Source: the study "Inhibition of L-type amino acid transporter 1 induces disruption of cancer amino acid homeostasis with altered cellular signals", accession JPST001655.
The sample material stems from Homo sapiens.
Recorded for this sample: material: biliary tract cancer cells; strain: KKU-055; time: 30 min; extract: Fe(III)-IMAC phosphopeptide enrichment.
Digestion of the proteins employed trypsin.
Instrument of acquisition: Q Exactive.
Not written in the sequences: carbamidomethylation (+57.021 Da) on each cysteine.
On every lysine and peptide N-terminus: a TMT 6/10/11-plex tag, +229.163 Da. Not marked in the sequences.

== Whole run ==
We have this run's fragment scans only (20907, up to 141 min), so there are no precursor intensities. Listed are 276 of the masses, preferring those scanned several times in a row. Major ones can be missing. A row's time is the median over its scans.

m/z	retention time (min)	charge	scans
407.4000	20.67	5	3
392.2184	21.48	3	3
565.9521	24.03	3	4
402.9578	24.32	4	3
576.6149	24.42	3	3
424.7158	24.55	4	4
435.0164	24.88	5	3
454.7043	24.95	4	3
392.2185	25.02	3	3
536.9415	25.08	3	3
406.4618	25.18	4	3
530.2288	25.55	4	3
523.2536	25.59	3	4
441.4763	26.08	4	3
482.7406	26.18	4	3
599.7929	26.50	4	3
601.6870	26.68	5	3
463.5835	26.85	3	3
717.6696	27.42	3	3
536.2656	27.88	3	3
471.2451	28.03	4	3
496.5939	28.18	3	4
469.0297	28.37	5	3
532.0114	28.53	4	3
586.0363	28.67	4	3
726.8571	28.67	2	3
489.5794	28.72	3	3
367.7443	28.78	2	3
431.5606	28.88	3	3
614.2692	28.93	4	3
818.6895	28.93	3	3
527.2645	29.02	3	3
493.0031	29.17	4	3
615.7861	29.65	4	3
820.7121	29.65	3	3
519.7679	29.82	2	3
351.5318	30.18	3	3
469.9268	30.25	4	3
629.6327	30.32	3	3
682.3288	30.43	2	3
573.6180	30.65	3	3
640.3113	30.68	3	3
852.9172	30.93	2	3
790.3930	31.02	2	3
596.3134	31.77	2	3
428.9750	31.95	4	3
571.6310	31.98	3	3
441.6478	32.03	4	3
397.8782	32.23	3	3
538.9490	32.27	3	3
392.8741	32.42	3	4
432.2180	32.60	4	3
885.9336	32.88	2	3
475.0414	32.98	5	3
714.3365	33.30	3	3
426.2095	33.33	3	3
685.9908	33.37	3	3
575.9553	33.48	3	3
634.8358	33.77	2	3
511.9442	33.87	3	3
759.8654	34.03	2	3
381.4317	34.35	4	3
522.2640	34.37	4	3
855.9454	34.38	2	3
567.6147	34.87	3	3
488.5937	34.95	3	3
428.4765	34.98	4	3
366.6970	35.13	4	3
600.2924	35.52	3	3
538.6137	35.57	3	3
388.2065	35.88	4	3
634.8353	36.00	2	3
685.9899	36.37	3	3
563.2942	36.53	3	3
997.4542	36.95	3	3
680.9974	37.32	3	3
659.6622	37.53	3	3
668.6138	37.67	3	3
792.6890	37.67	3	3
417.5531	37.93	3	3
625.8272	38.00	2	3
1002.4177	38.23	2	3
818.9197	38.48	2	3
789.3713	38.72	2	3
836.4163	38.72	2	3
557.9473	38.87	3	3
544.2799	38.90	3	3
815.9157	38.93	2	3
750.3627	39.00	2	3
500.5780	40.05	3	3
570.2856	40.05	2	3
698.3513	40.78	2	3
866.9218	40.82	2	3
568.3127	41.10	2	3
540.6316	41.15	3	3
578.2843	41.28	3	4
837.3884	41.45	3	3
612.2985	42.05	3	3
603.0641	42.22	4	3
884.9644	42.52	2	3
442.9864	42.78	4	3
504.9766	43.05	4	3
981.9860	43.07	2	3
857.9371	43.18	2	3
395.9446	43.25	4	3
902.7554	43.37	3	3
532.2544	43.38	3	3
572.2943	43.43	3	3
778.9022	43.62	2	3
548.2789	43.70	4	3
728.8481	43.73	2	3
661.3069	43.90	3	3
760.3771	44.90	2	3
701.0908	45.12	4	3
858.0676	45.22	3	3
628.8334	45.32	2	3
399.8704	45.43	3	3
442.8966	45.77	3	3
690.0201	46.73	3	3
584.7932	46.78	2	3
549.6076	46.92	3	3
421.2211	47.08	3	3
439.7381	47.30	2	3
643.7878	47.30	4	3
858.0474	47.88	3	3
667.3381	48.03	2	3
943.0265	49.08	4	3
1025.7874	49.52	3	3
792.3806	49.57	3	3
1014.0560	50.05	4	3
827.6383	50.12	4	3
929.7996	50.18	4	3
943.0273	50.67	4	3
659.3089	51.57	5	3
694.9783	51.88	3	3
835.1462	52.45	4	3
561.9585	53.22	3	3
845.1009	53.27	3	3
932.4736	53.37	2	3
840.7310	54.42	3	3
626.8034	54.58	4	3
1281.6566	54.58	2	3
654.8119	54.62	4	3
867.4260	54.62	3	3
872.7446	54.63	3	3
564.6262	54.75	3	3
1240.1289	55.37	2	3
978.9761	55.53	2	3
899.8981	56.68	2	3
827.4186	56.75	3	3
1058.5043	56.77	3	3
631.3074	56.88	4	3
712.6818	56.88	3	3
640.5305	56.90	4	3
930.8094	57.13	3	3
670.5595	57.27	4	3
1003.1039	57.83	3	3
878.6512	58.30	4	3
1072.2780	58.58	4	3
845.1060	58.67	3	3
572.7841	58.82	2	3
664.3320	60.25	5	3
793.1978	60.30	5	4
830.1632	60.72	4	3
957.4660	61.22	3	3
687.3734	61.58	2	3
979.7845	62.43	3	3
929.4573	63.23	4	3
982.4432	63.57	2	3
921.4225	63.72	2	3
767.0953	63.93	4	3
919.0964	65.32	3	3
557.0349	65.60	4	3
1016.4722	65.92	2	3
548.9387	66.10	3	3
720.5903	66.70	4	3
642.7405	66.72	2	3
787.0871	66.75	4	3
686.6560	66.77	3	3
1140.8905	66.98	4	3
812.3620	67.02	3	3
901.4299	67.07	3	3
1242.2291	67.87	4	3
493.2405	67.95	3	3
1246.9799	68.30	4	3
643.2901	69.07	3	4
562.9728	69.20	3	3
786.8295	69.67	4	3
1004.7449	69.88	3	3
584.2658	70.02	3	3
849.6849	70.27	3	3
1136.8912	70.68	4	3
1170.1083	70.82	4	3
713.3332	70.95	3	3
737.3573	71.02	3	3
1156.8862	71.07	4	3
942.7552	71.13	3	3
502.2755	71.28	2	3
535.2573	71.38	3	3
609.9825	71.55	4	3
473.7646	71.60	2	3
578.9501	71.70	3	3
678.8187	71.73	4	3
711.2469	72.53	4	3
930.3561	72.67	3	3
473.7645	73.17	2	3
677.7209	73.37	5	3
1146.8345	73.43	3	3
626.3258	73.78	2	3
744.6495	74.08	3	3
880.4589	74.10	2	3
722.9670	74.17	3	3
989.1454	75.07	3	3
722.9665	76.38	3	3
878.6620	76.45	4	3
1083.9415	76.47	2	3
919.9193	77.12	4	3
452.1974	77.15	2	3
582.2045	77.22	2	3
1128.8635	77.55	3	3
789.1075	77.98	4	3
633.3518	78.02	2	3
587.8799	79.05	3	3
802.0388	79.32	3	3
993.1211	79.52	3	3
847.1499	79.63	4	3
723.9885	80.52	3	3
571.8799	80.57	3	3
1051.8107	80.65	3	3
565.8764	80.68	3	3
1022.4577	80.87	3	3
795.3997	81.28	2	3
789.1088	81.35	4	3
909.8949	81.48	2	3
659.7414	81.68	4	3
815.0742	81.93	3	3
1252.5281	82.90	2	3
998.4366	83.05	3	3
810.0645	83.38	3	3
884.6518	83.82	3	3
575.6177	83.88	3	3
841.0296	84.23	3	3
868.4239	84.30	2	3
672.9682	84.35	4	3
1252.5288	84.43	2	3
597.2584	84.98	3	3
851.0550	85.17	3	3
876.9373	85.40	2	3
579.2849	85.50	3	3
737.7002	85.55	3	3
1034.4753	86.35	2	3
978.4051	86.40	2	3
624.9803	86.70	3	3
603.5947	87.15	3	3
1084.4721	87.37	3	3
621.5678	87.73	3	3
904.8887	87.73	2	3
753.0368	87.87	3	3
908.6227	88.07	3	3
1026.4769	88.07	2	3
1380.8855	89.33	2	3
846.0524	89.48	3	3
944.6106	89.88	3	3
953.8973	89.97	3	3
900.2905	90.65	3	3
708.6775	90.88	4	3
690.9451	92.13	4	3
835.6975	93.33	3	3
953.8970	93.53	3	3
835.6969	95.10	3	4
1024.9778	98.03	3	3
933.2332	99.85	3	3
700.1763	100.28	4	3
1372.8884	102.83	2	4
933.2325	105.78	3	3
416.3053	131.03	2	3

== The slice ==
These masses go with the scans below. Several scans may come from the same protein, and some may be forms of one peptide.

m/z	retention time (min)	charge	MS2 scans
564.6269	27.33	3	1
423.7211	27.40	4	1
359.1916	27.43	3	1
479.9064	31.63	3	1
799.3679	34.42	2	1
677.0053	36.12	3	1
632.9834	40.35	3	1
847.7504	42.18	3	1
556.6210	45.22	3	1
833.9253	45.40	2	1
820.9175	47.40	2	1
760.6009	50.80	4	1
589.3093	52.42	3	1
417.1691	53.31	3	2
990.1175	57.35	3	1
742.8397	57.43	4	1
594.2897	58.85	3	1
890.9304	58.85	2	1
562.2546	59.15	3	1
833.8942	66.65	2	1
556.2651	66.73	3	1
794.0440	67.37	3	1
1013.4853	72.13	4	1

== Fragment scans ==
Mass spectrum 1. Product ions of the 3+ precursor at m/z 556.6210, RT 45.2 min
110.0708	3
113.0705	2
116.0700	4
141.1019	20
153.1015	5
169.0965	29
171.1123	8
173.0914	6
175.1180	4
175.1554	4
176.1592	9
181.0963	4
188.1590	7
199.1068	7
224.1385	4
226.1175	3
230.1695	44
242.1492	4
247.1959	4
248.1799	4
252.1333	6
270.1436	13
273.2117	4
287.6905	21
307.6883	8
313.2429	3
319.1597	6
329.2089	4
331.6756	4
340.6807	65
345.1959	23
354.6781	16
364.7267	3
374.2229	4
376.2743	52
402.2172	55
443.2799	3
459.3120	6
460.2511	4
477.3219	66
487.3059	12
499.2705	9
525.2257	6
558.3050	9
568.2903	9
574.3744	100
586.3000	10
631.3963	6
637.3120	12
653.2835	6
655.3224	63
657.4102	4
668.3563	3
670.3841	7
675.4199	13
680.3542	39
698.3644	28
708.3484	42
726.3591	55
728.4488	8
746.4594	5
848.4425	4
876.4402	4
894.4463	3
Peak annotations: y1+ = 376.27 | y2+ = 477.32 | y3+ = 574.37 | y3++ = 287.69 | y4+ = 675.42 | y5+ = 746.46 | b1+ = 345.20 | b2+ = 402.22 | b3+ = 499.27 | b4+ = 586.30 | y2-H2O+ = 459.31 | y4-H2O+ = 657.41 | y4-H2O++ = 329.21 | y5-H2O+ = 728.45 | y5-H2O++ = 364.73 | b4-H2O+ = 568.29 | b5-H3PO4+ = 655.32 | b6-H3PO4+ = 726.36 | b8-H3PO4+ = 894.45 | a2+ = 374.22 | a4+ = 558.31 | internal AP-CO = 141.10 | internal AP = 169.10 | internal TP-CO = 171.11 | internal AT = 173.09 | internal TP-H2O = 181.10 | internal TP = 199.11 | internal PAT-H2O = 252.13 | internal PAT = 270.14 | tag ion = 230.17
Plausible peptides:
1. DGPSS[Phospho]APATPTK via the M+1 peak (prob. 95%)
Source protein: Deubiquitinating protein VCPIP1 (VCPIP1, Q96JH7)

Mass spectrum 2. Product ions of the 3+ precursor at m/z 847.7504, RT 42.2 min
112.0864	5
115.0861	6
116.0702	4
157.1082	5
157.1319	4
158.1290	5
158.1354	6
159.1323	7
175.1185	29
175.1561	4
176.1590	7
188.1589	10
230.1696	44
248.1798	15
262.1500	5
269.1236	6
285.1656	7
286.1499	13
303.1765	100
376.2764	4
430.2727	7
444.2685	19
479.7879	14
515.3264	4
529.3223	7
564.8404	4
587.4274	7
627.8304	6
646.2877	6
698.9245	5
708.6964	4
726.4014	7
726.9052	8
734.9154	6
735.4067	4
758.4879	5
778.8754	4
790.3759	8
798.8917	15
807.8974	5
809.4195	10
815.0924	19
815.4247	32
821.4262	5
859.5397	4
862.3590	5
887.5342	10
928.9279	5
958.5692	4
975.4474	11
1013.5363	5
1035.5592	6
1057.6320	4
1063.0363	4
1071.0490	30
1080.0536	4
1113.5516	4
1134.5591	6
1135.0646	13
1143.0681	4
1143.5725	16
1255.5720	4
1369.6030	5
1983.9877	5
Peak annotations: y1+ = 175.12 | y2+ = 303.18 | y5+ = 646.29 | y7+ = 862.36 | y8+ = 975.45 | b1+ = 587.43 | b3+ = 758.49 | b4+ = 887.53 | b4++ = 444.27 | b5+ = 958.57 | b5++ = 479.79 | b6+ = 1057.63 | b6++ = 529.32 | b7++ = 564.84 | y1-H2O+ = 157.11 | y2-H2O+ = 285.17 | y2-NH3+ = 286.15 | y14-H3PO4++ = 778.88 | y17-H3PO4++ = 928.93 | b10-H3PO4++ = 734.92 | b15-H3PO4++ = 1013.54 | b16-H3PO4++ = 1071.05 | a4+ = 859.54 | precursor-H3PO4+++ = 815.09 | imm(R-NH3) = 112.09 | tag ion = 230.17 | precursor-H3PO4+++ iso1 = 815.42
Plausible peptides:
1. KGNEAVAS[Phospho]RDLSENNDQR (prob. 99%)
Source protein: Golgi membrane protein 1 (GOLM1, Q8NBJ4)

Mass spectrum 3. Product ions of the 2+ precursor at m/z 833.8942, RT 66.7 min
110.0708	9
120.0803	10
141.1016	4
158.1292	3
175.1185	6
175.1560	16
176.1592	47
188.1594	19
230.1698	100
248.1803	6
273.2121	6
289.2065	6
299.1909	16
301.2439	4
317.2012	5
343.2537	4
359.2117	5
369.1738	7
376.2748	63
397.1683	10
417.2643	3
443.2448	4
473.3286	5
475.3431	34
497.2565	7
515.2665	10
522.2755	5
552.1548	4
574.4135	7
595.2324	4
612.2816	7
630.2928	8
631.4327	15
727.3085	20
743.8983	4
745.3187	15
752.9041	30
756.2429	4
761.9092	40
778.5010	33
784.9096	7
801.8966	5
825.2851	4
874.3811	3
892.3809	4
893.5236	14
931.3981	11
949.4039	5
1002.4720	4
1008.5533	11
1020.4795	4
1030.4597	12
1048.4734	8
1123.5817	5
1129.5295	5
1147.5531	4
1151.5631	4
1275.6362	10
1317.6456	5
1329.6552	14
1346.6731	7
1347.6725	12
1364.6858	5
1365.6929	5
Peak annotations: y1+ = 376.27 | y2+ = 475.34 | y3+ = 574.41 | y4+ = 631.43 | y5+ = 778.50 | y6+ = 893.52 | y7+ = 1008.55 | y8+ = 1123.58 | b1+ = 397.17 | b3-CH4SO+ = 595.23 | b4-H2O+ = 756.24 | b5-CH4SO+ = 825.29 | a1+ = 369.17 | precursor-H3PO4++ = 784.91 | precursor-CH4SO++ = 801.90 | imm(F) = 120.08 | tag ion = 230.17
Plausible peptides:
1. S[Phospho]M[Oxidation]DDDFGVVK (prob. 99%)
Source protein: Segment polarity protein dishevelled homolog DVL-3 (DVL3, Q92997)

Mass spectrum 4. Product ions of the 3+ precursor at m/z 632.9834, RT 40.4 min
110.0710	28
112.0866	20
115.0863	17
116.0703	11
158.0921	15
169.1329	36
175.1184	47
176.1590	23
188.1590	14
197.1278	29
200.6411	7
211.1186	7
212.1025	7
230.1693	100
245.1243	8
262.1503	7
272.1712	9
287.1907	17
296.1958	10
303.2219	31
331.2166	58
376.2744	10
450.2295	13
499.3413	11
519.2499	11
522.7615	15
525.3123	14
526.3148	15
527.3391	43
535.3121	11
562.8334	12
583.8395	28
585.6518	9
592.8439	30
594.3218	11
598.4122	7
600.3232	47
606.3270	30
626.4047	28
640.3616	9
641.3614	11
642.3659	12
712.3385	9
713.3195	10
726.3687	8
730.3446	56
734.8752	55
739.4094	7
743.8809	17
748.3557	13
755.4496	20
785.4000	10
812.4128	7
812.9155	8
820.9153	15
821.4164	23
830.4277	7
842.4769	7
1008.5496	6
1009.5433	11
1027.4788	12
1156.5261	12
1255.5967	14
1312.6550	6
Peak annotations: y1+ = 175.12 | y2+ = 262.15 | y4+ = 450.23 | b1+ = 331.22 | b3+ = 527.34 | b4+ = 626.40 | b5+ = 755.45 | b6+ = 842.48 | b8++ = 535.31 | b9++ = 583.84 | y1-NH3+ = 158.09 | y2-NH3+ = 245.12 | y5-H3PO4+ = 519.25 | y7-H3PO4+ = 730.34 | y10-H3PO4++ = 522.76 | y14-H3PO4++ = 734.88 | a1+ = 303.22 | a3+ = 499.34 | a4+ = 598.41 | precursor-H3PO4+++ = 600.32 | internal PV-CO = 169.13 | internal PV = 197.13 | internal PN = 212.10 | internal PVV = 296.20 | imm(R-NH3) = 112.09 | tag ion = 230.17
Plausible peptides:
1. TPVVESARPNS[Phospho]TSSR (prob. 95%)
Source protein: Autism susceptibility gene 2 protein (AUTS2, Q8WXX7)

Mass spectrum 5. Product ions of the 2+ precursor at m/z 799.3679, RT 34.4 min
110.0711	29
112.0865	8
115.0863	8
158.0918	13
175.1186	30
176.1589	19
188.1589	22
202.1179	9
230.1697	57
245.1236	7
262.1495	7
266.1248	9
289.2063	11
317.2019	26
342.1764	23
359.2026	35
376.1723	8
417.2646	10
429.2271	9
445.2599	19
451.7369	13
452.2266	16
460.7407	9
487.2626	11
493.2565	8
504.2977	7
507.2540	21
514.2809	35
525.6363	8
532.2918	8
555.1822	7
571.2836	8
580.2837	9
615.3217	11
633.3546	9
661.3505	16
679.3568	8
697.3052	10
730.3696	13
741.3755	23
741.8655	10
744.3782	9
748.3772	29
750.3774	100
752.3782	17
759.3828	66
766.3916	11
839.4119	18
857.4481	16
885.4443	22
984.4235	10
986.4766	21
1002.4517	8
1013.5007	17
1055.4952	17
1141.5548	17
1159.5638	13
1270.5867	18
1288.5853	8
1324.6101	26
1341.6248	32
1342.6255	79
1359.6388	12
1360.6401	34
Peak annotations: y1+ = 175.12 | y2+ = 262.15 | y3+ = 359.20 | y4+ = 487.26 | y5+ = 615.32 | y6+ = 752.38 | y7+ = 839.41 | y8+ = 986.48 | b1+ = 317.20 | b2+ = 445.26 | y1-NH3+ = 158.09 | y2-NH3+ = 245.12 | y3-NH3+ = 342.18 | y9-H3PO4+ = 1055.50 | b3-H3PO4+ = 514.28 | b4-H3PO4+ = 661.35 | b5-H3PO4+ = 748.38 | b6-H3PO4+ = 885.44 | b7-H3PO4+ = 1013.50 | b7-H3PO4++ = 507.25 | b8-H3PO4+ = 1141.55 | b8-H3PO4++ = 571.28 | a1+ = 289.21 | a2+ = 417.26 | precursor-H3PO4++ = 750.38 | internal HQ = 266.12 | imm(H) = 110.07 | imm(R-NH3) = 112.09 | tag ion = 230.17
Plausible peptides:
1. SQS[Phospho]FSHQQPSR (prob. 80%)
2. SQSFS[Phospho]HQQPSR (prob. 15%)
Localization is not certain.
Source protein: Trafficking protein particle complex subunit 14 (TRAPPC14, Q8WVR3)

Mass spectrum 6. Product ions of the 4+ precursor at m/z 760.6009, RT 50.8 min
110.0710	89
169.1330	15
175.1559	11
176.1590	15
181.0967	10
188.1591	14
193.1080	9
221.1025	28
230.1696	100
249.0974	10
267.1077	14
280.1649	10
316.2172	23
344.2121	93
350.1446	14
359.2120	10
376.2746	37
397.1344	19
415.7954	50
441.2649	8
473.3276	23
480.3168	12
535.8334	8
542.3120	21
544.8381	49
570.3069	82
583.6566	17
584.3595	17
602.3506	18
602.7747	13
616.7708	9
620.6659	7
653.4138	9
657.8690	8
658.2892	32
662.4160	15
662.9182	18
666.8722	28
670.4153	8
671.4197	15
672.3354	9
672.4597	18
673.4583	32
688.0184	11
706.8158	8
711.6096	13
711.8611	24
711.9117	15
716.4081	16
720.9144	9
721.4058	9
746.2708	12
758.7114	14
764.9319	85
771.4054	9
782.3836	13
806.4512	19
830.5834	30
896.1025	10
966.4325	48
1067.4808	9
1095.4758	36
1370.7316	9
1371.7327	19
Peak annotations: y1+ = 376.27 | y3+ = 830.58 | y3++ = 415.80 | y4++ = 480.32 | y5++ = 544.84 | y6++ = 602.35 | y7++ = 666.87 | y8++ = 716.41 | y9++ = 764.93 | b1+ = 344.21 | b2+ = 441.26 | b3+ = 570.31 | b5+ = 782.38 | y5-H2O++ = 535.83 | y7-H2O++ = 657.87 | y10-H3PO4++ = 806.45 | b7-H3PO4+ = 966.43 | b8-H3PO4+ = 1095.48 | b9-H3PO4++ = 616.77 | a1+ = 316.22 | a3+ = 542.31 | internal EH-H2O = 249.10 | internal EH = 267.11 | internal EPK = 584.36 | imm(H) = 110.07 | tag ion = 230.17
Plausible peptides:
1. NPEPDS[Phospho]DEHT[Phospho]PVEDEEPKK (prob. 99%)
Source protein: NF-kappa-B-activating protein (NKAP, Q8N5F7)

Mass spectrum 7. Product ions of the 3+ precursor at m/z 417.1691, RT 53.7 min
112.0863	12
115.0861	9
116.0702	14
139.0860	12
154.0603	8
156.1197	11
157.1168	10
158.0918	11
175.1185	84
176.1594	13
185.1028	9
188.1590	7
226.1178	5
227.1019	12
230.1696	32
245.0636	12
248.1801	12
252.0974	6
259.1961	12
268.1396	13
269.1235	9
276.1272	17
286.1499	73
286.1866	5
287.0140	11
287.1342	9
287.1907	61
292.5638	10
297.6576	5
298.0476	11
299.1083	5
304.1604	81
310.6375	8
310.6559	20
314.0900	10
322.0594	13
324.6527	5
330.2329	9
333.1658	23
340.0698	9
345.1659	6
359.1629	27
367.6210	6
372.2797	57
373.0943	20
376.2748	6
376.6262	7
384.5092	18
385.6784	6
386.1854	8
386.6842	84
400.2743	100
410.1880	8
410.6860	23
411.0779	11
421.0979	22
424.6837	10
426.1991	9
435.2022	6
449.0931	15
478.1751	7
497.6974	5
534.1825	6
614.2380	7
Peak annotations: -
Plausible peptides: no reliable match

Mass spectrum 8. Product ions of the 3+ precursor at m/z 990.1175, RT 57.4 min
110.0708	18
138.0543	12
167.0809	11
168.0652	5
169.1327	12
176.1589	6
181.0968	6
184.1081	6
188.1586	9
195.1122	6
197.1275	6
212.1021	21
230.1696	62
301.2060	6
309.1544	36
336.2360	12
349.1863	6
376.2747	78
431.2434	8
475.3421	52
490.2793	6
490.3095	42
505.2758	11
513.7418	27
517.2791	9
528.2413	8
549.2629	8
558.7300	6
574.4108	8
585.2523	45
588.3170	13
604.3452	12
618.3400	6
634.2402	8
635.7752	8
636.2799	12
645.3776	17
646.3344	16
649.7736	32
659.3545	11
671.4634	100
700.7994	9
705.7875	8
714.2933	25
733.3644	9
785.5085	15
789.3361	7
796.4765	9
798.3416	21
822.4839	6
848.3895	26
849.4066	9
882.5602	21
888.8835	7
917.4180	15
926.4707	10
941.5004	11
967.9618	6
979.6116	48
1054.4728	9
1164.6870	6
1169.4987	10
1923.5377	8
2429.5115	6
Peak annotations: y1+ = 376.27 | y2+ = 475.34 | y3+ = 574.41 | y4+ = 671.46 | y4++ = 336.24 | y5+ = 785.51 | y6+ = 882.56 | y7+ = 979.61 | y7++ = 490.31 | b2+ = 431.24 | b4+ = 646.33 | b5+ = 733.36 | b6+ = 848.39 | b9++ = 634.24 | b7-H3PO4+ = 917.42 | b8-H3PO4+ = 1054.47 | b9-H3PO4+ = 1169.50 | b9-H3PO4++ = 585.25 | b10-H3PO4++ = 649.77 | b11-H3PO4++ = 714.29 | a3+ = 490.28 | a4+ = 618.34 | internal PV-CO = 169.13 | internal PN-CO = 184.11 | internal PP = 195.11 | internal PV = 197.13 | internal PN = 212.10 | internal PPN = 309.15 | internal PPNPV = 505.28 | internal PPNPVV = 604.35 | imm(H) = 110.07 | tag ion = 230.17
Plausible peptides:
1. SNSQSDS[Phospho]HDEEVS[Phospho]PTPPNPVVK (prob. 60%)
2. SNSQSDS[Phospho]HDEEVSPT[Phospho]PPNPVVK (prob. 40%)
Localization is not certain.
Source protein: cAMP-dependent protein kinase type I-beta regulatory subunit (PRKAR1B, P31321)

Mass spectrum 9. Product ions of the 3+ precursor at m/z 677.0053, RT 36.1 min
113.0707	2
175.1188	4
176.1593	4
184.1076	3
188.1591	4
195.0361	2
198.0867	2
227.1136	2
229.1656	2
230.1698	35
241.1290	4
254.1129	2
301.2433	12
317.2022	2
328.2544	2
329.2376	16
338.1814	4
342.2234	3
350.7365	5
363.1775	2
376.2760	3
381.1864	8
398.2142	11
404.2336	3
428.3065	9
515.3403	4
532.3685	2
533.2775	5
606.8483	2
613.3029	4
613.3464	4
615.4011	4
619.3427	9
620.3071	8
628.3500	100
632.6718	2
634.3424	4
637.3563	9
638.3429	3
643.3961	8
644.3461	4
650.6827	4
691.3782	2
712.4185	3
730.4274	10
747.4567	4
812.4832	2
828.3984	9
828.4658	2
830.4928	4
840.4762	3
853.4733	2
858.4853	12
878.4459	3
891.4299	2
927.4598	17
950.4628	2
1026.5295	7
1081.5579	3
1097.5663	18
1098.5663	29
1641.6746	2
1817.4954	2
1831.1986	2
Peak annotations: y1+ = 376.28 | y2+ = 532.37 | y4++ = 350.74 | y9++ = 613.30 | b1+ = 317.20 | b2+ = 404.23 | b3+ = 533.28 | b4+ = 620.31 | b7+ = 891.43 | y4-NH3++ = 342.22 | precursor-H3PO4+++ = 644.35 | tag ion = 230.17
Plausible peptides:
1. SSESPSSSPSS[Phospho]PARK (prob. 45%)
2. SSESPSSS[Phospho]PSSPARK (prob. 30%)
3. SSESPSSSPS[Phospho]SPARK (prob. 10%)
Localization is not certain.
Source protein: Protein DOP1B (DOP1B, Q9Y3R5)

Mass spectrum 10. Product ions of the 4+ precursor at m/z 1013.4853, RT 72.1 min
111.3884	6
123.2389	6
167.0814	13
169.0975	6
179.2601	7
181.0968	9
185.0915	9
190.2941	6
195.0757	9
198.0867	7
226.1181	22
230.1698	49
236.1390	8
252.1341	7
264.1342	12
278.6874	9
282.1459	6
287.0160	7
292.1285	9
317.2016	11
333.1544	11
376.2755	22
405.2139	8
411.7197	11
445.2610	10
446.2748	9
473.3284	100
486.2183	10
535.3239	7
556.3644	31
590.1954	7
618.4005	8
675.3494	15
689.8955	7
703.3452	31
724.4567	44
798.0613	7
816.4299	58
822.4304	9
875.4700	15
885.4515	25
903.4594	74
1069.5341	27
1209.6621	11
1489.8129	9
Peak annotations: y1+ = 376.28 | y2+ = 473.33 | y5+ = 822.43 | y5++ = 411.72 | b1+ = 317.20 | b2+ = 445.26 | b4+ = 703.35 | b5+ = 816.43 | b6+ = 903.46 | y3-H3PO4+ = 556.36 | y3-H3PO4++ = 278.69 | y5-H3PO4+ = 724.46 | y10-H3PO4+ = 1209.66 | b6-H2O+ = 885.45 | b8-H3PO4+ = 1069.53 | b12-H3PO4+ = 1489.81 | a4+ = 675.35 | a6+ = 875.47 | internal SP-H2O = 167.08 | internal PA = 169.10 | internal SP = 185.09 | internal PQ = 226.12 | internal PTTGE = 486.22 | internal PPLLN = 535.32 | tag ion = 230.17
Plausible peptides:
1. SQEELSPS[Phospho]PPLLNPSTPQSTESQPTTGEPAT[Phospho]PK (prob. 80%)
Source protein: MSL complex subunit 3 (MSL3, Q8N5Y2), if the peptide is right

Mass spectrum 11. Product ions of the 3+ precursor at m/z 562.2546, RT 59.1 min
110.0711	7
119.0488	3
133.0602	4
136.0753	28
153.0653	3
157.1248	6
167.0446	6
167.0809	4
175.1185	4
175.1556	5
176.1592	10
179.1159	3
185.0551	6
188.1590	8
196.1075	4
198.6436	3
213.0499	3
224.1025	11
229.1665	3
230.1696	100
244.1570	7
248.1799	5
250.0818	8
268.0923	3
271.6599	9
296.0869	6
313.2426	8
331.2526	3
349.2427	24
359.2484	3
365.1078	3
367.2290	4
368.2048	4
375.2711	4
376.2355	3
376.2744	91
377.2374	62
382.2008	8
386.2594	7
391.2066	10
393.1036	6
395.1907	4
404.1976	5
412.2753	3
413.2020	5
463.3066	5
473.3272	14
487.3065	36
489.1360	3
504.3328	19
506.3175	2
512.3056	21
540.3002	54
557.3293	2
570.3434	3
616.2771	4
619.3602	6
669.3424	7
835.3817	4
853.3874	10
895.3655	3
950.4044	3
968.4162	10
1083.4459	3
Peak annotations: y1+ = 376.27 | y2+ = 504.33 | y3+ = 619.36 | b1+ = 377.24 | b2+ = 540.30 | b3+ = 669.34 | y1-NH3+ = 359.25 | y2-NH3+ = 487.31 | y2-NH3++ = 244.16 | b5-H3PO4+ = 853.39 | b6-H3PO4+ = 968.42 | b7-H3PO4+ = 1083.45 | a1+ = 349.24 | a2+ = 512.31 | imm(Y) = 136.08 | tag ion = 230.17
Plausible peptides:
1. FYES[Phospho]DDDQK (prob. 99%)
Source protein: AP-3 complex subunit beta-1 (AP3B1, O00203)

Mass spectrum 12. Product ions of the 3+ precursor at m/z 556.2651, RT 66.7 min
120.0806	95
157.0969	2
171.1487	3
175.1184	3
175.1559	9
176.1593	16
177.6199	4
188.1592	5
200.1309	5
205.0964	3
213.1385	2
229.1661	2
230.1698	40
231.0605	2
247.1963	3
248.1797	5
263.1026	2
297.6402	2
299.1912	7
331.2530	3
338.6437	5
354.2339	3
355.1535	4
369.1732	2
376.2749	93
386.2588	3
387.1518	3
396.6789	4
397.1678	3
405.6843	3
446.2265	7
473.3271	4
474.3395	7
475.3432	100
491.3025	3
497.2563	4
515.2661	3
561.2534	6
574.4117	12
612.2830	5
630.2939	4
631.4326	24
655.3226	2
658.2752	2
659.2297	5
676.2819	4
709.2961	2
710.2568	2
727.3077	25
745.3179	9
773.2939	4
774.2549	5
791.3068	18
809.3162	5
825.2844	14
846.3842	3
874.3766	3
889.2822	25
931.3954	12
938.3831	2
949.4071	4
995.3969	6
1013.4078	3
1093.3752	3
Same neutral mass as scan 3, in a different charge state and at about the same time. The peaks in common include scan 3's b1+, y1+, y2+, y3+ and y4+.
Peak annotations: y1+ = 376.27 | y2+ = 475.34 | y3+ = 574.41 | y4+ = 631.43 | b1+ = 397.17 | b3+ = 659.23 | b4+ = 774.25 | b5+ = 889.28 | b7+ = 1093.38 | b2-H3PO4+ = 446.23 | b3-H3PO4+ = 561.25 | b4-H3PO4+ = 676.28 | b4-CH4SO+ = 710.26 | b5-H3PO4+ = 791.31 | b5-CH4SO+ = 825.28 | b6-H3PO4+ = 938.38 | b7-H3PO4+ = 995.40 | a1+ = 369.17 | internal GV = 157.10 | internal FG = 205.10 | internal DD = 231.06 | internal DF = 263.10 | imm(F) = 120.08 | tag ion = 230.17
Plausible peptides:
1. S[Phospho]M[Oxidation]DDDFGVVK (prob. 99%)
Source protein: Segment polarity protein dishevelled homolog DVL-3 (DVL3, Q92997)

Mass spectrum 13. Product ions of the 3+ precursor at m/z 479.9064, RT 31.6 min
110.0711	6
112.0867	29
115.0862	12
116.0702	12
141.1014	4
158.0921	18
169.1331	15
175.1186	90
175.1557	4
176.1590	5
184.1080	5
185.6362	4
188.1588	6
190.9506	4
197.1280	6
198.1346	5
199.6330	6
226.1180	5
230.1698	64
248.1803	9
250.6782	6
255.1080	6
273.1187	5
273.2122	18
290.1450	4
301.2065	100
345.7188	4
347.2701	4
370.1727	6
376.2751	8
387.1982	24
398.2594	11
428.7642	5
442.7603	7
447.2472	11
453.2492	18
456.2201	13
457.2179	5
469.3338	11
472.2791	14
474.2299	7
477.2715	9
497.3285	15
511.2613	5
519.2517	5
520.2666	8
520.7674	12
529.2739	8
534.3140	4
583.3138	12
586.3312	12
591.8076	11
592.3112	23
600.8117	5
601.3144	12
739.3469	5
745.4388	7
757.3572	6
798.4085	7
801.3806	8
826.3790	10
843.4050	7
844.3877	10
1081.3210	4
Peak annotations: y1+ = 175.12 | y2+ = 290.15 | y3+ = 387.20 | y4+ = 474.23 | b1+ = 301.21 | b2+ = 398.26 | b3+ = 497.33 | y1-NH3+ = 158.09 | y2-NH3+ = 273.12 | y3-NH3+ = 370.17 | y4-H2O+ = 456.22 | y7-NH3+ = 757.36 | y8-H3PO4+ = 843.41 | y10-H3PO4++ = 520.27 | b8-H3PO4++ = 477.27 | b10-H3PO4++ = 583.31 | a1+ = 273.21 | a3+ = 469.33 | precursor-H3PO4+++ = 447.25 | internal PV-CO = 169.13 | internal PV = 197.13 | imm(R-NH3) = 112.09 | tag ion = 230.17
Plausible peptides:
1. APVS[Phospho]GSRSPDR (prob. 55%)
2. APVSGSRS[Phospho]PDR (prob. 35%)
3. APVSGS[Phospho]RSPDR (prob. 5%)
Localization is not certain.
Source protein: NF-kappa-B-activating protein (NKAP, Q8N5F7)

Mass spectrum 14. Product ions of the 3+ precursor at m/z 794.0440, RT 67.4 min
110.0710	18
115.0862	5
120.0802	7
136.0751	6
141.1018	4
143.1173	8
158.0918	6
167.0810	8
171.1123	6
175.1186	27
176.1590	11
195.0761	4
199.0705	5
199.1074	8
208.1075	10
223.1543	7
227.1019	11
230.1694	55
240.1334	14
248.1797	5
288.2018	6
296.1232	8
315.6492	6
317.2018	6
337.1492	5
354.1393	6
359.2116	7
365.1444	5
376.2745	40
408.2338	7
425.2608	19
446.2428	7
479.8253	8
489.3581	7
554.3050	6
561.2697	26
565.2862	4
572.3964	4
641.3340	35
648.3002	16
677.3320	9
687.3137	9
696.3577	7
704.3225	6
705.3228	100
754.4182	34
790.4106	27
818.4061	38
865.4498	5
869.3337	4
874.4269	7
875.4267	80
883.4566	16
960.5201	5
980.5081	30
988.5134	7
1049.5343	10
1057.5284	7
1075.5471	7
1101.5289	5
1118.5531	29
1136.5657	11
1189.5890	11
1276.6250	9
Peak annotations: y1+ = 175.12 | y2+ = 288.20 | y3+ = 425.26 | y4+ = 554.31 | y5+ = 641.33 | y6+ = 754.42 | y7+ = 883.46 | y8+ = 980.51 | b1+ = 317.20 | b2+ = 446.24 | b3+ = 561.27 | b4+ = 648.30 | b5+ = 705.32 | b6+ = 818.41 | b7+ = 875.43 | b8+ = 988.51 | b9+ = 1075.55 | y1-NH3+ = 158.09 | y3-NH3+ = 408.23 | y7-H2O+ = 865.45 | y9-H3PO4+ = 1049.53 | y10-H3PO4+ = 1136.57 | b5-H2O+ = 687.31 | b9-H2O+ = 1057.53 | a5+ = 677.33 | a6+ = 790.41 | a8+ = 960.52 | internal GI-CO = 143.12 | internal GI = 171.11 | internal PE-CO = 199.11 | internal PE = 227.10 | internal SEH = 354.14 | imm(H) = 110.07 | tag ion = 230.17
Plausible peptides:
1. SEDSGIGLSASS[Phospho]PELSEHLR (prob. 90%)
2. SEDSGIGLSAS[Phospho]SPELSEHLR (prob. 5%)
Localization is not certain.
Source protein: Protein DOP1B (DOP1B, Q9Y3R5)

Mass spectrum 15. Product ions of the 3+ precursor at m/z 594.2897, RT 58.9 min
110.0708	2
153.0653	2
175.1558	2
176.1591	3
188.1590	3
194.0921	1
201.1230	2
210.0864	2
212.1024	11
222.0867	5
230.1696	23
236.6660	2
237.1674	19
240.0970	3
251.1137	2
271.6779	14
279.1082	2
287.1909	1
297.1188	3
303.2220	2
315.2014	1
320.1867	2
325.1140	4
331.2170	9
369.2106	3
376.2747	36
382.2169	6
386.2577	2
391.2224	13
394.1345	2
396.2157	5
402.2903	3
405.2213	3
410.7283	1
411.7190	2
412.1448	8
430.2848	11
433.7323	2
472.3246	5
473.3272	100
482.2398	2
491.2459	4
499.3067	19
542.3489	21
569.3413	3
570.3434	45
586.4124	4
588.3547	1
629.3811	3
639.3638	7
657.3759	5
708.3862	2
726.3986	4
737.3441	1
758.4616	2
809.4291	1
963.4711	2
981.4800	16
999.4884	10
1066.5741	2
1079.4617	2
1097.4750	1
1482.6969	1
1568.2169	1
Peak annotations: y1+ = 376.27 | y2+ = 473.33 | y2++ = 237.17 | y3+ = 586.41 | y5+ = 758.46 | b1+ = 331.22 | b2+ = 430.28 | b3-H3PO4+ = 499.31 | b4-H3PO4+ = 570.34 | b5-H3PO4+ = 657.38 | b5-H2O+ = 737.34 | b9-H3PO4+ = 1097.48 | a1+ = 303.22 | a2+ = 402.29 | tag ion = 230.17
Plausible peptides:
1. TVS[Phospho]ASS[Phospho]TGDLPK (prob. 35%)
2. TVS[Phospho]ASST[Phospho]GDLPK (prob. 30%)
3. TVSAS[Phospho]S[Phospho]TGDLPK (prob. 20%)
4. TVSAS[Phospho]ST[Phospho]GDLPK (prob. 10%)
Localization is not certain.
Source protein: SRSF protein kinase 2 (SRPK2, P78362)

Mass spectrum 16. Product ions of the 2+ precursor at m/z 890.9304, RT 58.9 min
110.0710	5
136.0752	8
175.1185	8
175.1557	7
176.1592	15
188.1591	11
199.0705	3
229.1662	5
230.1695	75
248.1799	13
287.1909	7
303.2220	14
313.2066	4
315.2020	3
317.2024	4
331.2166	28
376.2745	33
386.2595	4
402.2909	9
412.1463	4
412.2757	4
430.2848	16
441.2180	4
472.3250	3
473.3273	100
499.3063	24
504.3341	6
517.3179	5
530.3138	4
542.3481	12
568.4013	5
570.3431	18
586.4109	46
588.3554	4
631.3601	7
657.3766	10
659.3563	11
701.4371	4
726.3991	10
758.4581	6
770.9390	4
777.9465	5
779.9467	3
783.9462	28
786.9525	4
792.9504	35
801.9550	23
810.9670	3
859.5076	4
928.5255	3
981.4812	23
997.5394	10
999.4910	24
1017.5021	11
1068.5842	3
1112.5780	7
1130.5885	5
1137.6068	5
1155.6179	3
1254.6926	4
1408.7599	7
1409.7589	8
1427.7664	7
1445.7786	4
Peak annotations: y1+ = 376.27 | y2+ = 473.33 | y3+ = 586.41 | y4+ = 701.44 | y5+ = 758.46 | y6+ = 859.51 | b1+ = 331.22 | b2+ = 430.28 | b3+ = 517.32 | b4+ = 588.36 | y3-H2O+ = 568.40 | y7-H3PO4+ = 928.53 | b2-H2O+ = 412.28 | b3-H2O+ = 499.31 | b4-H2O+ = 570.34 | b5-H3PO4+ = 657.38 | a1+ = 303.22 | a2+ = 402.29 | tag ion = 230.17
Plausible peptides:
1. TVSAS[Phospho]S[Phospho]TGDLPK (prob. 95%)
Source protein: SRSF protein kinase 2 (SRPK2, P78362)

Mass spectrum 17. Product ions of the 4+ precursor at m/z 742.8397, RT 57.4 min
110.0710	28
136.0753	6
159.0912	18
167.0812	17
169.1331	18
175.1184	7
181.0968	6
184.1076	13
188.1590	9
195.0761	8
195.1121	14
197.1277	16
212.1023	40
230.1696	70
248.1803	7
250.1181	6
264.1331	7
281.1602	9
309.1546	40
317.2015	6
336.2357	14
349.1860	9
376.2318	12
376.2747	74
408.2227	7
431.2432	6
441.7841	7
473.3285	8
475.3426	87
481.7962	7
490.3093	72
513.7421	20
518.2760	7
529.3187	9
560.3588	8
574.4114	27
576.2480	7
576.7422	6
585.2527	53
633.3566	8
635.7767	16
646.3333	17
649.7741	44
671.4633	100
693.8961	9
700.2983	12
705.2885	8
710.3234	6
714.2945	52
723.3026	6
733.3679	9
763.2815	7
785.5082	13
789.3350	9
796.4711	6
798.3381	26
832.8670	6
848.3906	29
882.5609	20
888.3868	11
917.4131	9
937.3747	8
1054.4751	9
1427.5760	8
Peak annotations: y1+ = 376.27 | y2+ = 475.34 | y3+ = 574.41 | y4+ = 671.46 | y4++ = 336.24 | y5+ = 785.51 | y6+ = 882.56 | y6++ = 441.78 | y7++ = 490.31 | b1+ = 317.20 | b2+ = 431.24 | b3+ = 518.28 | b4+ = 646.33 | b5+ = 733.37 | b6+ = 848.39 | b11++ = 763.28 | y7-NH3++ = 481.80 | b7-H3PO4+ = 917.41 | b8-H3PO4+ = 1054.48 | b9-H3PO4++ = 585.25 | b10-H3PO4++ = 649.77 | b11-H3PO4+ = 1427.58 | b11-H3PO4++ = 714.29 | internal PV-CO = 169.13 | internal PN-CO = 184.11 | internal PP = 195.11 | internal PV = 197.13 | internal PN = 212.10 | internal PPN = 309.15 | internal PNPV = 408.22 | imm(H) = 110.07 | tag ion = 230.17
Plausible peptides:
1. SNSQSDS[Phospho]HDEEVS[Phospho]PTPPNPVVK (prob. 70%)
2. SNSQSDS[Phospho]HDEEVSPT[Phospho]PPNPVVK (prob. 30%)
Localization is not certain.
Source protein: cAMP-dependent protein kinase type I-beta regulatory subunit (PRKAR1B, P31321)

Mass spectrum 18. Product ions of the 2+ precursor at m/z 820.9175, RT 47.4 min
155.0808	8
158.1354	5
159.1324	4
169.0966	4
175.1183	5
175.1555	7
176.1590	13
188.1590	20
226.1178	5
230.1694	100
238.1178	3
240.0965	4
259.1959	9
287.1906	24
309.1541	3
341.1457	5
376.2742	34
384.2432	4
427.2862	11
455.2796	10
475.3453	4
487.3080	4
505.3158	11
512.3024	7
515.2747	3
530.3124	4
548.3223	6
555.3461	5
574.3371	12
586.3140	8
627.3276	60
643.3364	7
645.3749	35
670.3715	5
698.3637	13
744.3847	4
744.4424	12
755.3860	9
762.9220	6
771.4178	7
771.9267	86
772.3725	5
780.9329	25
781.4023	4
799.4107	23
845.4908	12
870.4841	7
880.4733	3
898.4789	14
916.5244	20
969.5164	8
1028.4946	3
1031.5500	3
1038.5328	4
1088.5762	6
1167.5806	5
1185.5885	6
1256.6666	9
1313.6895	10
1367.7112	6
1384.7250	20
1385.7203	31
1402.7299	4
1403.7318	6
Peak annotations: y1+ = 376.27 | y2+ = 505.32 | b1+ = 287.19 | b2+ = 384.24 | b3+ = 455.28 | b4+ = 512.30 | b5+ = 627.33 | b6+ = 698.36 | b7+ = 799.41 | b8+ = 898.48 | b9+ = 969.52 | y2-H2O+ = 487.31 | y3-H3PO4+ = 574.34 | y4-H3PO4+ = 645.37 | y5-H3PO4+ = 744.44 | y6-H3PO4+ = 845.49 | y7-H3PO4+ = 916.52 | y8-H3PO4+ = 1031.55 | y9-H3PO4+ = 1088.58 | y11-H3PO4+ = 1256.67 | b7-H2O+ = 781.40 | b8-H2O+ = 880.47 | b10-H3PO4+ = 1038.53 | b11-H3PO4+ = 1167.58 | a1+ = 259.20 | a3+ = 427.29 | a6+ = 670.37 | a7+ = 771.42 | a8+ = 870.48 | precursor-H3PO4++ = 771.93 | internal PA = 169.10 | internal PAG = 226.12 | internal PAGD = 341.15 | tag ion = 230.17
Plausible peptides:
1. GPAGDATVAS[Phospho]EK (prob. 99%)
Source protein: Neutral amino acid transporter B(0) (SLC1A5, Q15758)

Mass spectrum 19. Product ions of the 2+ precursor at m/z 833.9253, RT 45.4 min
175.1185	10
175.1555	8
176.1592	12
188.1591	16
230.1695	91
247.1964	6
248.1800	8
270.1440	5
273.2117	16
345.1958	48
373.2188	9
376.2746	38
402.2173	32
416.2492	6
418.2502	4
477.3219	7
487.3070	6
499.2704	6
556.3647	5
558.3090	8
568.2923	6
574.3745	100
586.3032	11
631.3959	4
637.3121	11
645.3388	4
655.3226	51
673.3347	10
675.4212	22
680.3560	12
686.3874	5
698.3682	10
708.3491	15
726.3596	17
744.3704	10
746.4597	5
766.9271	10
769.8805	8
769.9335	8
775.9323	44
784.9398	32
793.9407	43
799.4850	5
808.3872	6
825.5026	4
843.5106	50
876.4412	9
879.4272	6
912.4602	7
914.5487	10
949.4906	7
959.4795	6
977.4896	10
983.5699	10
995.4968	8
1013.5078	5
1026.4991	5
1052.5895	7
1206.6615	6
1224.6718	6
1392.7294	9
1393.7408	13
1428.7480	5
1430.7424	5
Peak annotations: y1+ = 376.27 | y2+ = 477.32 | y3+ = 574.37 | y4+ = 675.42 | y5+ = 746.46 | y6+ = 843.51 | y7+ = 914.55 | b1+ = 345.20 | b2+ = 402.22 | b3+ = 499.27 | b4+ = 586.30 | y3-H2O+ = 556.36 | y6-H2O+ = 825.50 | y8-H3PO4+ = 983.57 | y11-H3PO4+ = 1224.67 | b4-H2O+ = 568.29 | b5-H3PO4+ = 655.32 | b6-H3PO4+ = 726.36 | b9-H3PO4+ = 995.50 | a4+ = 558.31 | precursor-H3PO4++ = 784.94 | internal PAT = 270.14 | tag ion = 230.17
Plausible peptides:
1. DGPSS[Phospho]APATPTK (prob. 95%)
Source protein: Deubiquitinating protein VCPIP1 (VCPIP1, Q96JH7)

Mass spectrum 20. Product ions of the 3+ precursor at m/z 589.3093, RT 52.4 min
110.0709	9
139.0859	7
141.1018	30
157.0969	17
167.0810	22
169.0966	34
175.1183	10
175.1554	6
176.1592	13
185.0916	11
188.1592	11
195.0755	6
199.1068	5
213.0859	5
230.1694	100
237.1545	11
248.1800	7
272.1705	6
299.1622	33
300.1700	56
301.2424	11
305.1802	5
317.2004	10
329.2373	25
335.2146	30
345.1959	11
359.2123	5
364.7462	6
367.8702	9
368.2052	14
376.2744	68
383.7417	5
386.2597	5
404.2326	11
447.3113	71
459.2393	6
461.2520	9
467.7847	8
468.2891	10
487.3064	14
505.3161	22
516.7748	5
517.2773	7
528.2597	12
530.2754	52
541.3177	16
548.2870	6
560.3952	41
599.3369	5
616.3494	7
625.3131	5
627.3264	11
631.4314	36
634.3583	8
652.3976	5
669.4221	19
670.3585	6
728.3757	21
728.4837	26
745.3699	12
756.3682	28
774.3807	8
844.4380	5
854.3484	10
Peak annotations: y1+ = 376.27 | y2+ = 447.31 | y3+ = 560.40 | y4+ = 631.43 | y5+ = 728.48 | y5++ = 364.75 | b1+ = 317.20 | b2+ = 404.23 | b3+ = 461.25 | b4+ = 548.29 | b6+ = 774.38 | b4-H2O+ = 530.28 | b5-H2O+ = 627.33 | b6-H2O+ = 756.37 | tag ion = 230.17
Plausible peptides:
1. SSGSPEPS[Phospho]PAIAK (prob. 50%)
2. SSGS[Phospho]PEPSPAIAK (prob. 50%)
Localization is not certain.
Source protein: DDB1- and CUL4-associated factor 15 (DCAF15, Q66K64)

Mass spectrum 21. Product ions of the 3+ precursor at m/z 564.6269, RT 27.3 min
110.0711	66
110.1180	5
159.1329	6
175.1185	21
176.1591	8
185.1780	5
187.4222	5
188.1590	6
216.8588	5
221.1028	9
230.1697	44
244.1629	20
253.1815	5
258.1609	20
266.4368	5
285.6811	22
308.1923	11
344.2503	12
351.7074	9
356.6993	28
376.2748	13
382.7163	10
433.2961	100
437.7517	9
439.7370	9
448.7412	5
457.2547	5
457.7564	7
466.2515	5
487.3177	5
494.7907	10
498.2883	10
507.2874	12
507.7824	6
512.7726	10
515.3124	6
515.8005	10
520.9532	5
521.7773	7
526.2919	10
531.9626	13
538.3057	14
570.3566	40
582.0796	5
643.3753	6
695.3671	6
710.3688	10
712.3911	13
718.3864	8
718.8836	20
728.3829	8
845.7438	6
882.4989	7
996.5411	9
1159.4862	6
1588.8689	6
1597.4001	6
Peak annotations: y1+ = 376.27 | y2+ = 433.30 | y3+ = 570.36 | y3++ = 285.68 | y6+ = 882.50 | b2+ = 515.31 | b2++ = 258.16 | b3+ = 643.38 | b2-NH3+ = 498.29 | b4-H3PO4+ = 712.39 | b4-H3PO4++ = 356.70 | b6-H3PO4++ = 448.74 | b7-H3PO4++ = 512.77 | a2+ = 487.32 | precursor-H3PO4+++ = 531.96 | imm(H) = 110.07 | tag ion = 230.17
Plausible peptides:
1. REQS[Phospho]PSQHGK (prob. 99%)
Source protein: Calmodulin-regulated spectrin-associated protein 1 (CAMSAP1, Q5T5Y3)

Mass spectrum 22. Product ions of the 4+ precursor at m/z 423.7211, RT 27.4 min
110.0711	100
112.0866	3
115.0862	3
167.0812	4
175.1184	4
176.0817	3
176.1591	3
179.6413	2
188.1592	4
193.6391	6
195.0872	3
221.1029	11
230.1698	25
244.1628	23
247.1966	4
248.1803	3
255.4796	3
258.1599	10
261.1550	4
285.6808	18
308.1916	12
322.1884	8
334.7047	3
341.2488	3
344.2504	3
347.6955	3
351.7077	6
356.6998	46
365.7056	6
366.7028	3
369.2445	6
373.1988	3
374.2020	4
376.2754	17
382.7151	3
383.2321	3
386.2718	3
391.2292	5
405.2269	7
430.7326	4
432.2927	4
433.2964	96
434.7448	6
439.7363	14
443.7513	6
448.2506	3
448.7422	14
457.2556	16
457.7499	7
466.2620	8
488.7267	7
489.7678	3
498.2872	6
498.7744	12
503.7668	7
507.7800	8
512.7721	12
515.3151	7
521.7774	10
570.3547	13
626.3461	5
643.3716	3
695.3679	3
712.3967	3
Same neutral mass as scan 21, at another charge and at about the same time. Shared peaks include that scan's b2+, b2++, b3+, y1+, y2+, y3+ and y3++.
Peak annotations: y1+ = 376.28 | y2+ = 433.30 | y3+ = 570.35 | y3++ = 285.68 | b1+ = 386.27 | b1++ = 193.64 | b2+ = 515.32 | b2++ = 258.16 | b3+ = 643.37 | b3++ = 322.19 | b2-NH3+ = 498.29 | b3-NH3+ = 626.35 | b4-H3PO4+ = 712.40 | b4-H3PO4++ = 356.70 | b5-H3PO4++ = 405.23 | b6-H3PO4++ = 448.74 | b6-H2O++ = 488.73 | b7-H3PO4++ = 512.77 | internal HG = 195.09 | imm(H) = 110.07 | imm(R-NH3) = 112.09 | tag ion = 230.17
Plausible peptides:
1. REQS[Phospho]PSQHGK (prob. 99%)
Source protein: Calmodulin-regulated spectrin-associated protein 1 (CAMSAP1, Q5T5Y3)

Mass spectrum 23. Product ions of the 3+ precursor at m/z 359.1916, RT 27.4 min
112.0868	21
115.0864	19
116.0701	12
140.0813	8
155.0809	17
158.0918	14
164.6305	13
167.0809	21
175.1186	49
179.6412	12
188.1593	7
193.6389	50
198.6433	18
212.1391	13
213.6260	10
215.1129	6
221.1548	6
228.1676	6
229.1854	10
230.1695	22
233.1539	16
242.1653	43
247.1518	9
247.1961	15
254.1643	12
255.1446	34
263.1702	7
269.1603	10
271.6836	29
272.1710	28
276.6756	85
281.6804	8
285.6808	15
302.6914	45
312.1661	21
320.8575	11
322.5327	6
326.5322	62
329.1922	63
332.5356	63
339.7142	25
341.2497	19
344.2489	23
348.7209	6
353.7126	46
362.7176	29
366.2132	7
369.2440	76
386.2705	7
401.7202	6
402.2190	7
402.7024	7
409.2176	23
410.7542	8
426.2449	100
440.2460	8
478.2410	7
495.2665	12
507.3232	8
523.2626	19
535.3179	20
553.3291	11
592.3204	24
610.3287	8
Peak annotations: y1+ = 175.12 | y2+ = 272.17 | y3+ = 329.19 | y4+ = 426.24 | y4++ = 213.63 | b1+ = 386.27 | b1++ = 193.64 | b2++ = 242.17 | b5++ = 402.70 | y1-NH3+ = 158.09 | y2-NH3+ = 255.14 | y3-NH3+ = 312.17 | y4-NH3+ = 409.22 | y5-H3PO4+ = 495.27 | y6-H3PO4+ = 592.32 | b3-H3PO4++ = 276.68 | b5-H3PO4++ = 353.71 | precursor-H3PO4+++ = 326.53 | internal PG = 155.08 | imm(R-NH3) = 112.09 | tag ion = 230.17
Plausible peptides:
1. RPS[Phospho]PGPR (prob. 99%)
Source protein: Katanin p60 ATPase-containing subunit A1 (KATNA1, O75449)

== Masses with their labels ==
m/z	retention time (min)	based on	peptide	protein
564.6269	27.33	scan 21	REQS[Phospho]PSQHGK	CAMSAP1
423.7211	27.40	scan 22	REQS[Phospho]PSQHGK	CAMSAP1
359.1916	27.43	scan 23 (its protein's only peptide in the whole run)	RPS[Phospho]PGPR	KATNA1 (rests on one peptide)
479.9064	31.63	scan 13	APVS[Phospho]GSRSPDR (site uncertain)	NKAP
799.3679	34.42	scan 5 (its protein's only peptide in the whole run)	SQS[Phospho]FSHQQPSR (site uncertain)	TRAPPC14 (rests on one peptide)
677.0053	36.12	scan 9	SSESPSSSPSS[Phospho]PARK (site uncertain)	DOP1B
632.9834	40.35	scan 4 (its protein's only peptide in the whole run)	TPVVESARPNS[Phospho]TSSR	AUTS2 (rests on one peptide)
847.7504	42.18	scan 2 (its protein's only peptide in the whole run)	KGNEAVAS[Phospho]RDLSENNDQR	GOLM1 (rests on one peptide)
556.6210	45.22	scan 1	DGPSS[Phospho]APATPTK via the M+1 peak	VCPIP1
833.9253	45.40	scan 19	DGPSS[Phospho]APATPTK	VCPIP1
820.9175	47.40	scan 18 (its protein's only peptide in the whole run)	GPAGDATVAS[Phospho]EK	SLC1A5 (rests on one peptide)
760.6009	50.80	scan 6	NPEPDS[Phospho]DEHT[Phospho]PVEDEEPKK	NKAP
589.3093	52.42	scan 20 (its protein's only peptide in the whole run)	SSGSPEPS[Phospho]PAIAK (site uncertain)	DCAF15 (rests on one peptide)
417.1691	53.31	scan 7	unlabelled	-
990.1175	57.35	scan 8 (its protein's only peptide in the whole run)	SNSQSDS[Phospho]HDEEVS[Phospho]PTPPNPVVK (site uncertain)	PRKAR1B (rests on one peptide)
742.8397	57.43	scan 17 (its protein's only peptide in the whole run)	SNSQSDS[Phospho]HDEEVS[Phospho]PTPPNPVVK (site uncertain)	PRKAR1B (rests on one peptide)
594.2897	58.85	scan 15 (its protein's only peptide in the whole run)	TVS[Phospho]ASS[Phospho]TGDLPK (site uncertain)	SRPK2 (rests on one peptide)
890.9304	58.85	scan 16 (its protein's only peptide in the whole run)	TVSAS[Phospho]S[Phospho]TGDLPK	SRPK2 (rests on one peptide)
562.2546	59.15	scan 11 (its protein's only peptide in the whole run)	FYES[Phospho]DDDQK	AP3B1 (rests on one peptide)
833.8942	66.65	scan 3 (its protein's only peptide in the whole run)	S[Phospho]M[Oxidation]DDDFGVVK	DVL3 (rests on one peptide)
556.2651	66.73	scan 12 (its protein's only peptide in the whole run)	S[Phospho]M[Oxidation]DDDFGVVK	DVL3 (rests on one peptide)
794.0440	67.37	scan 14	SEDSGIGLSASS[Phospho]PELSEHLR (site uncertain)	DOP1B
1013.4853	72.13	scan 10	SQEELSPS[Phospho]PPLLNPSTPQSTESQPTTGEPAT[Phospho]PK (uncertain)	MSL3, if the peptide is right

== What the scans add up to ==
- Scans 6 and 13: 2 peptides of NF-kappa-B-activating protein (NKAP, Q8N5F7). These scans cover residues 2-12 and 152-170 of its 415 residues.
- Scans 9 and 14: 2 peptides of Protein DOP1B (DOP1B, Q9Y3R5). These scans cover residues 586-605 and 711-725 of its 2298 residues.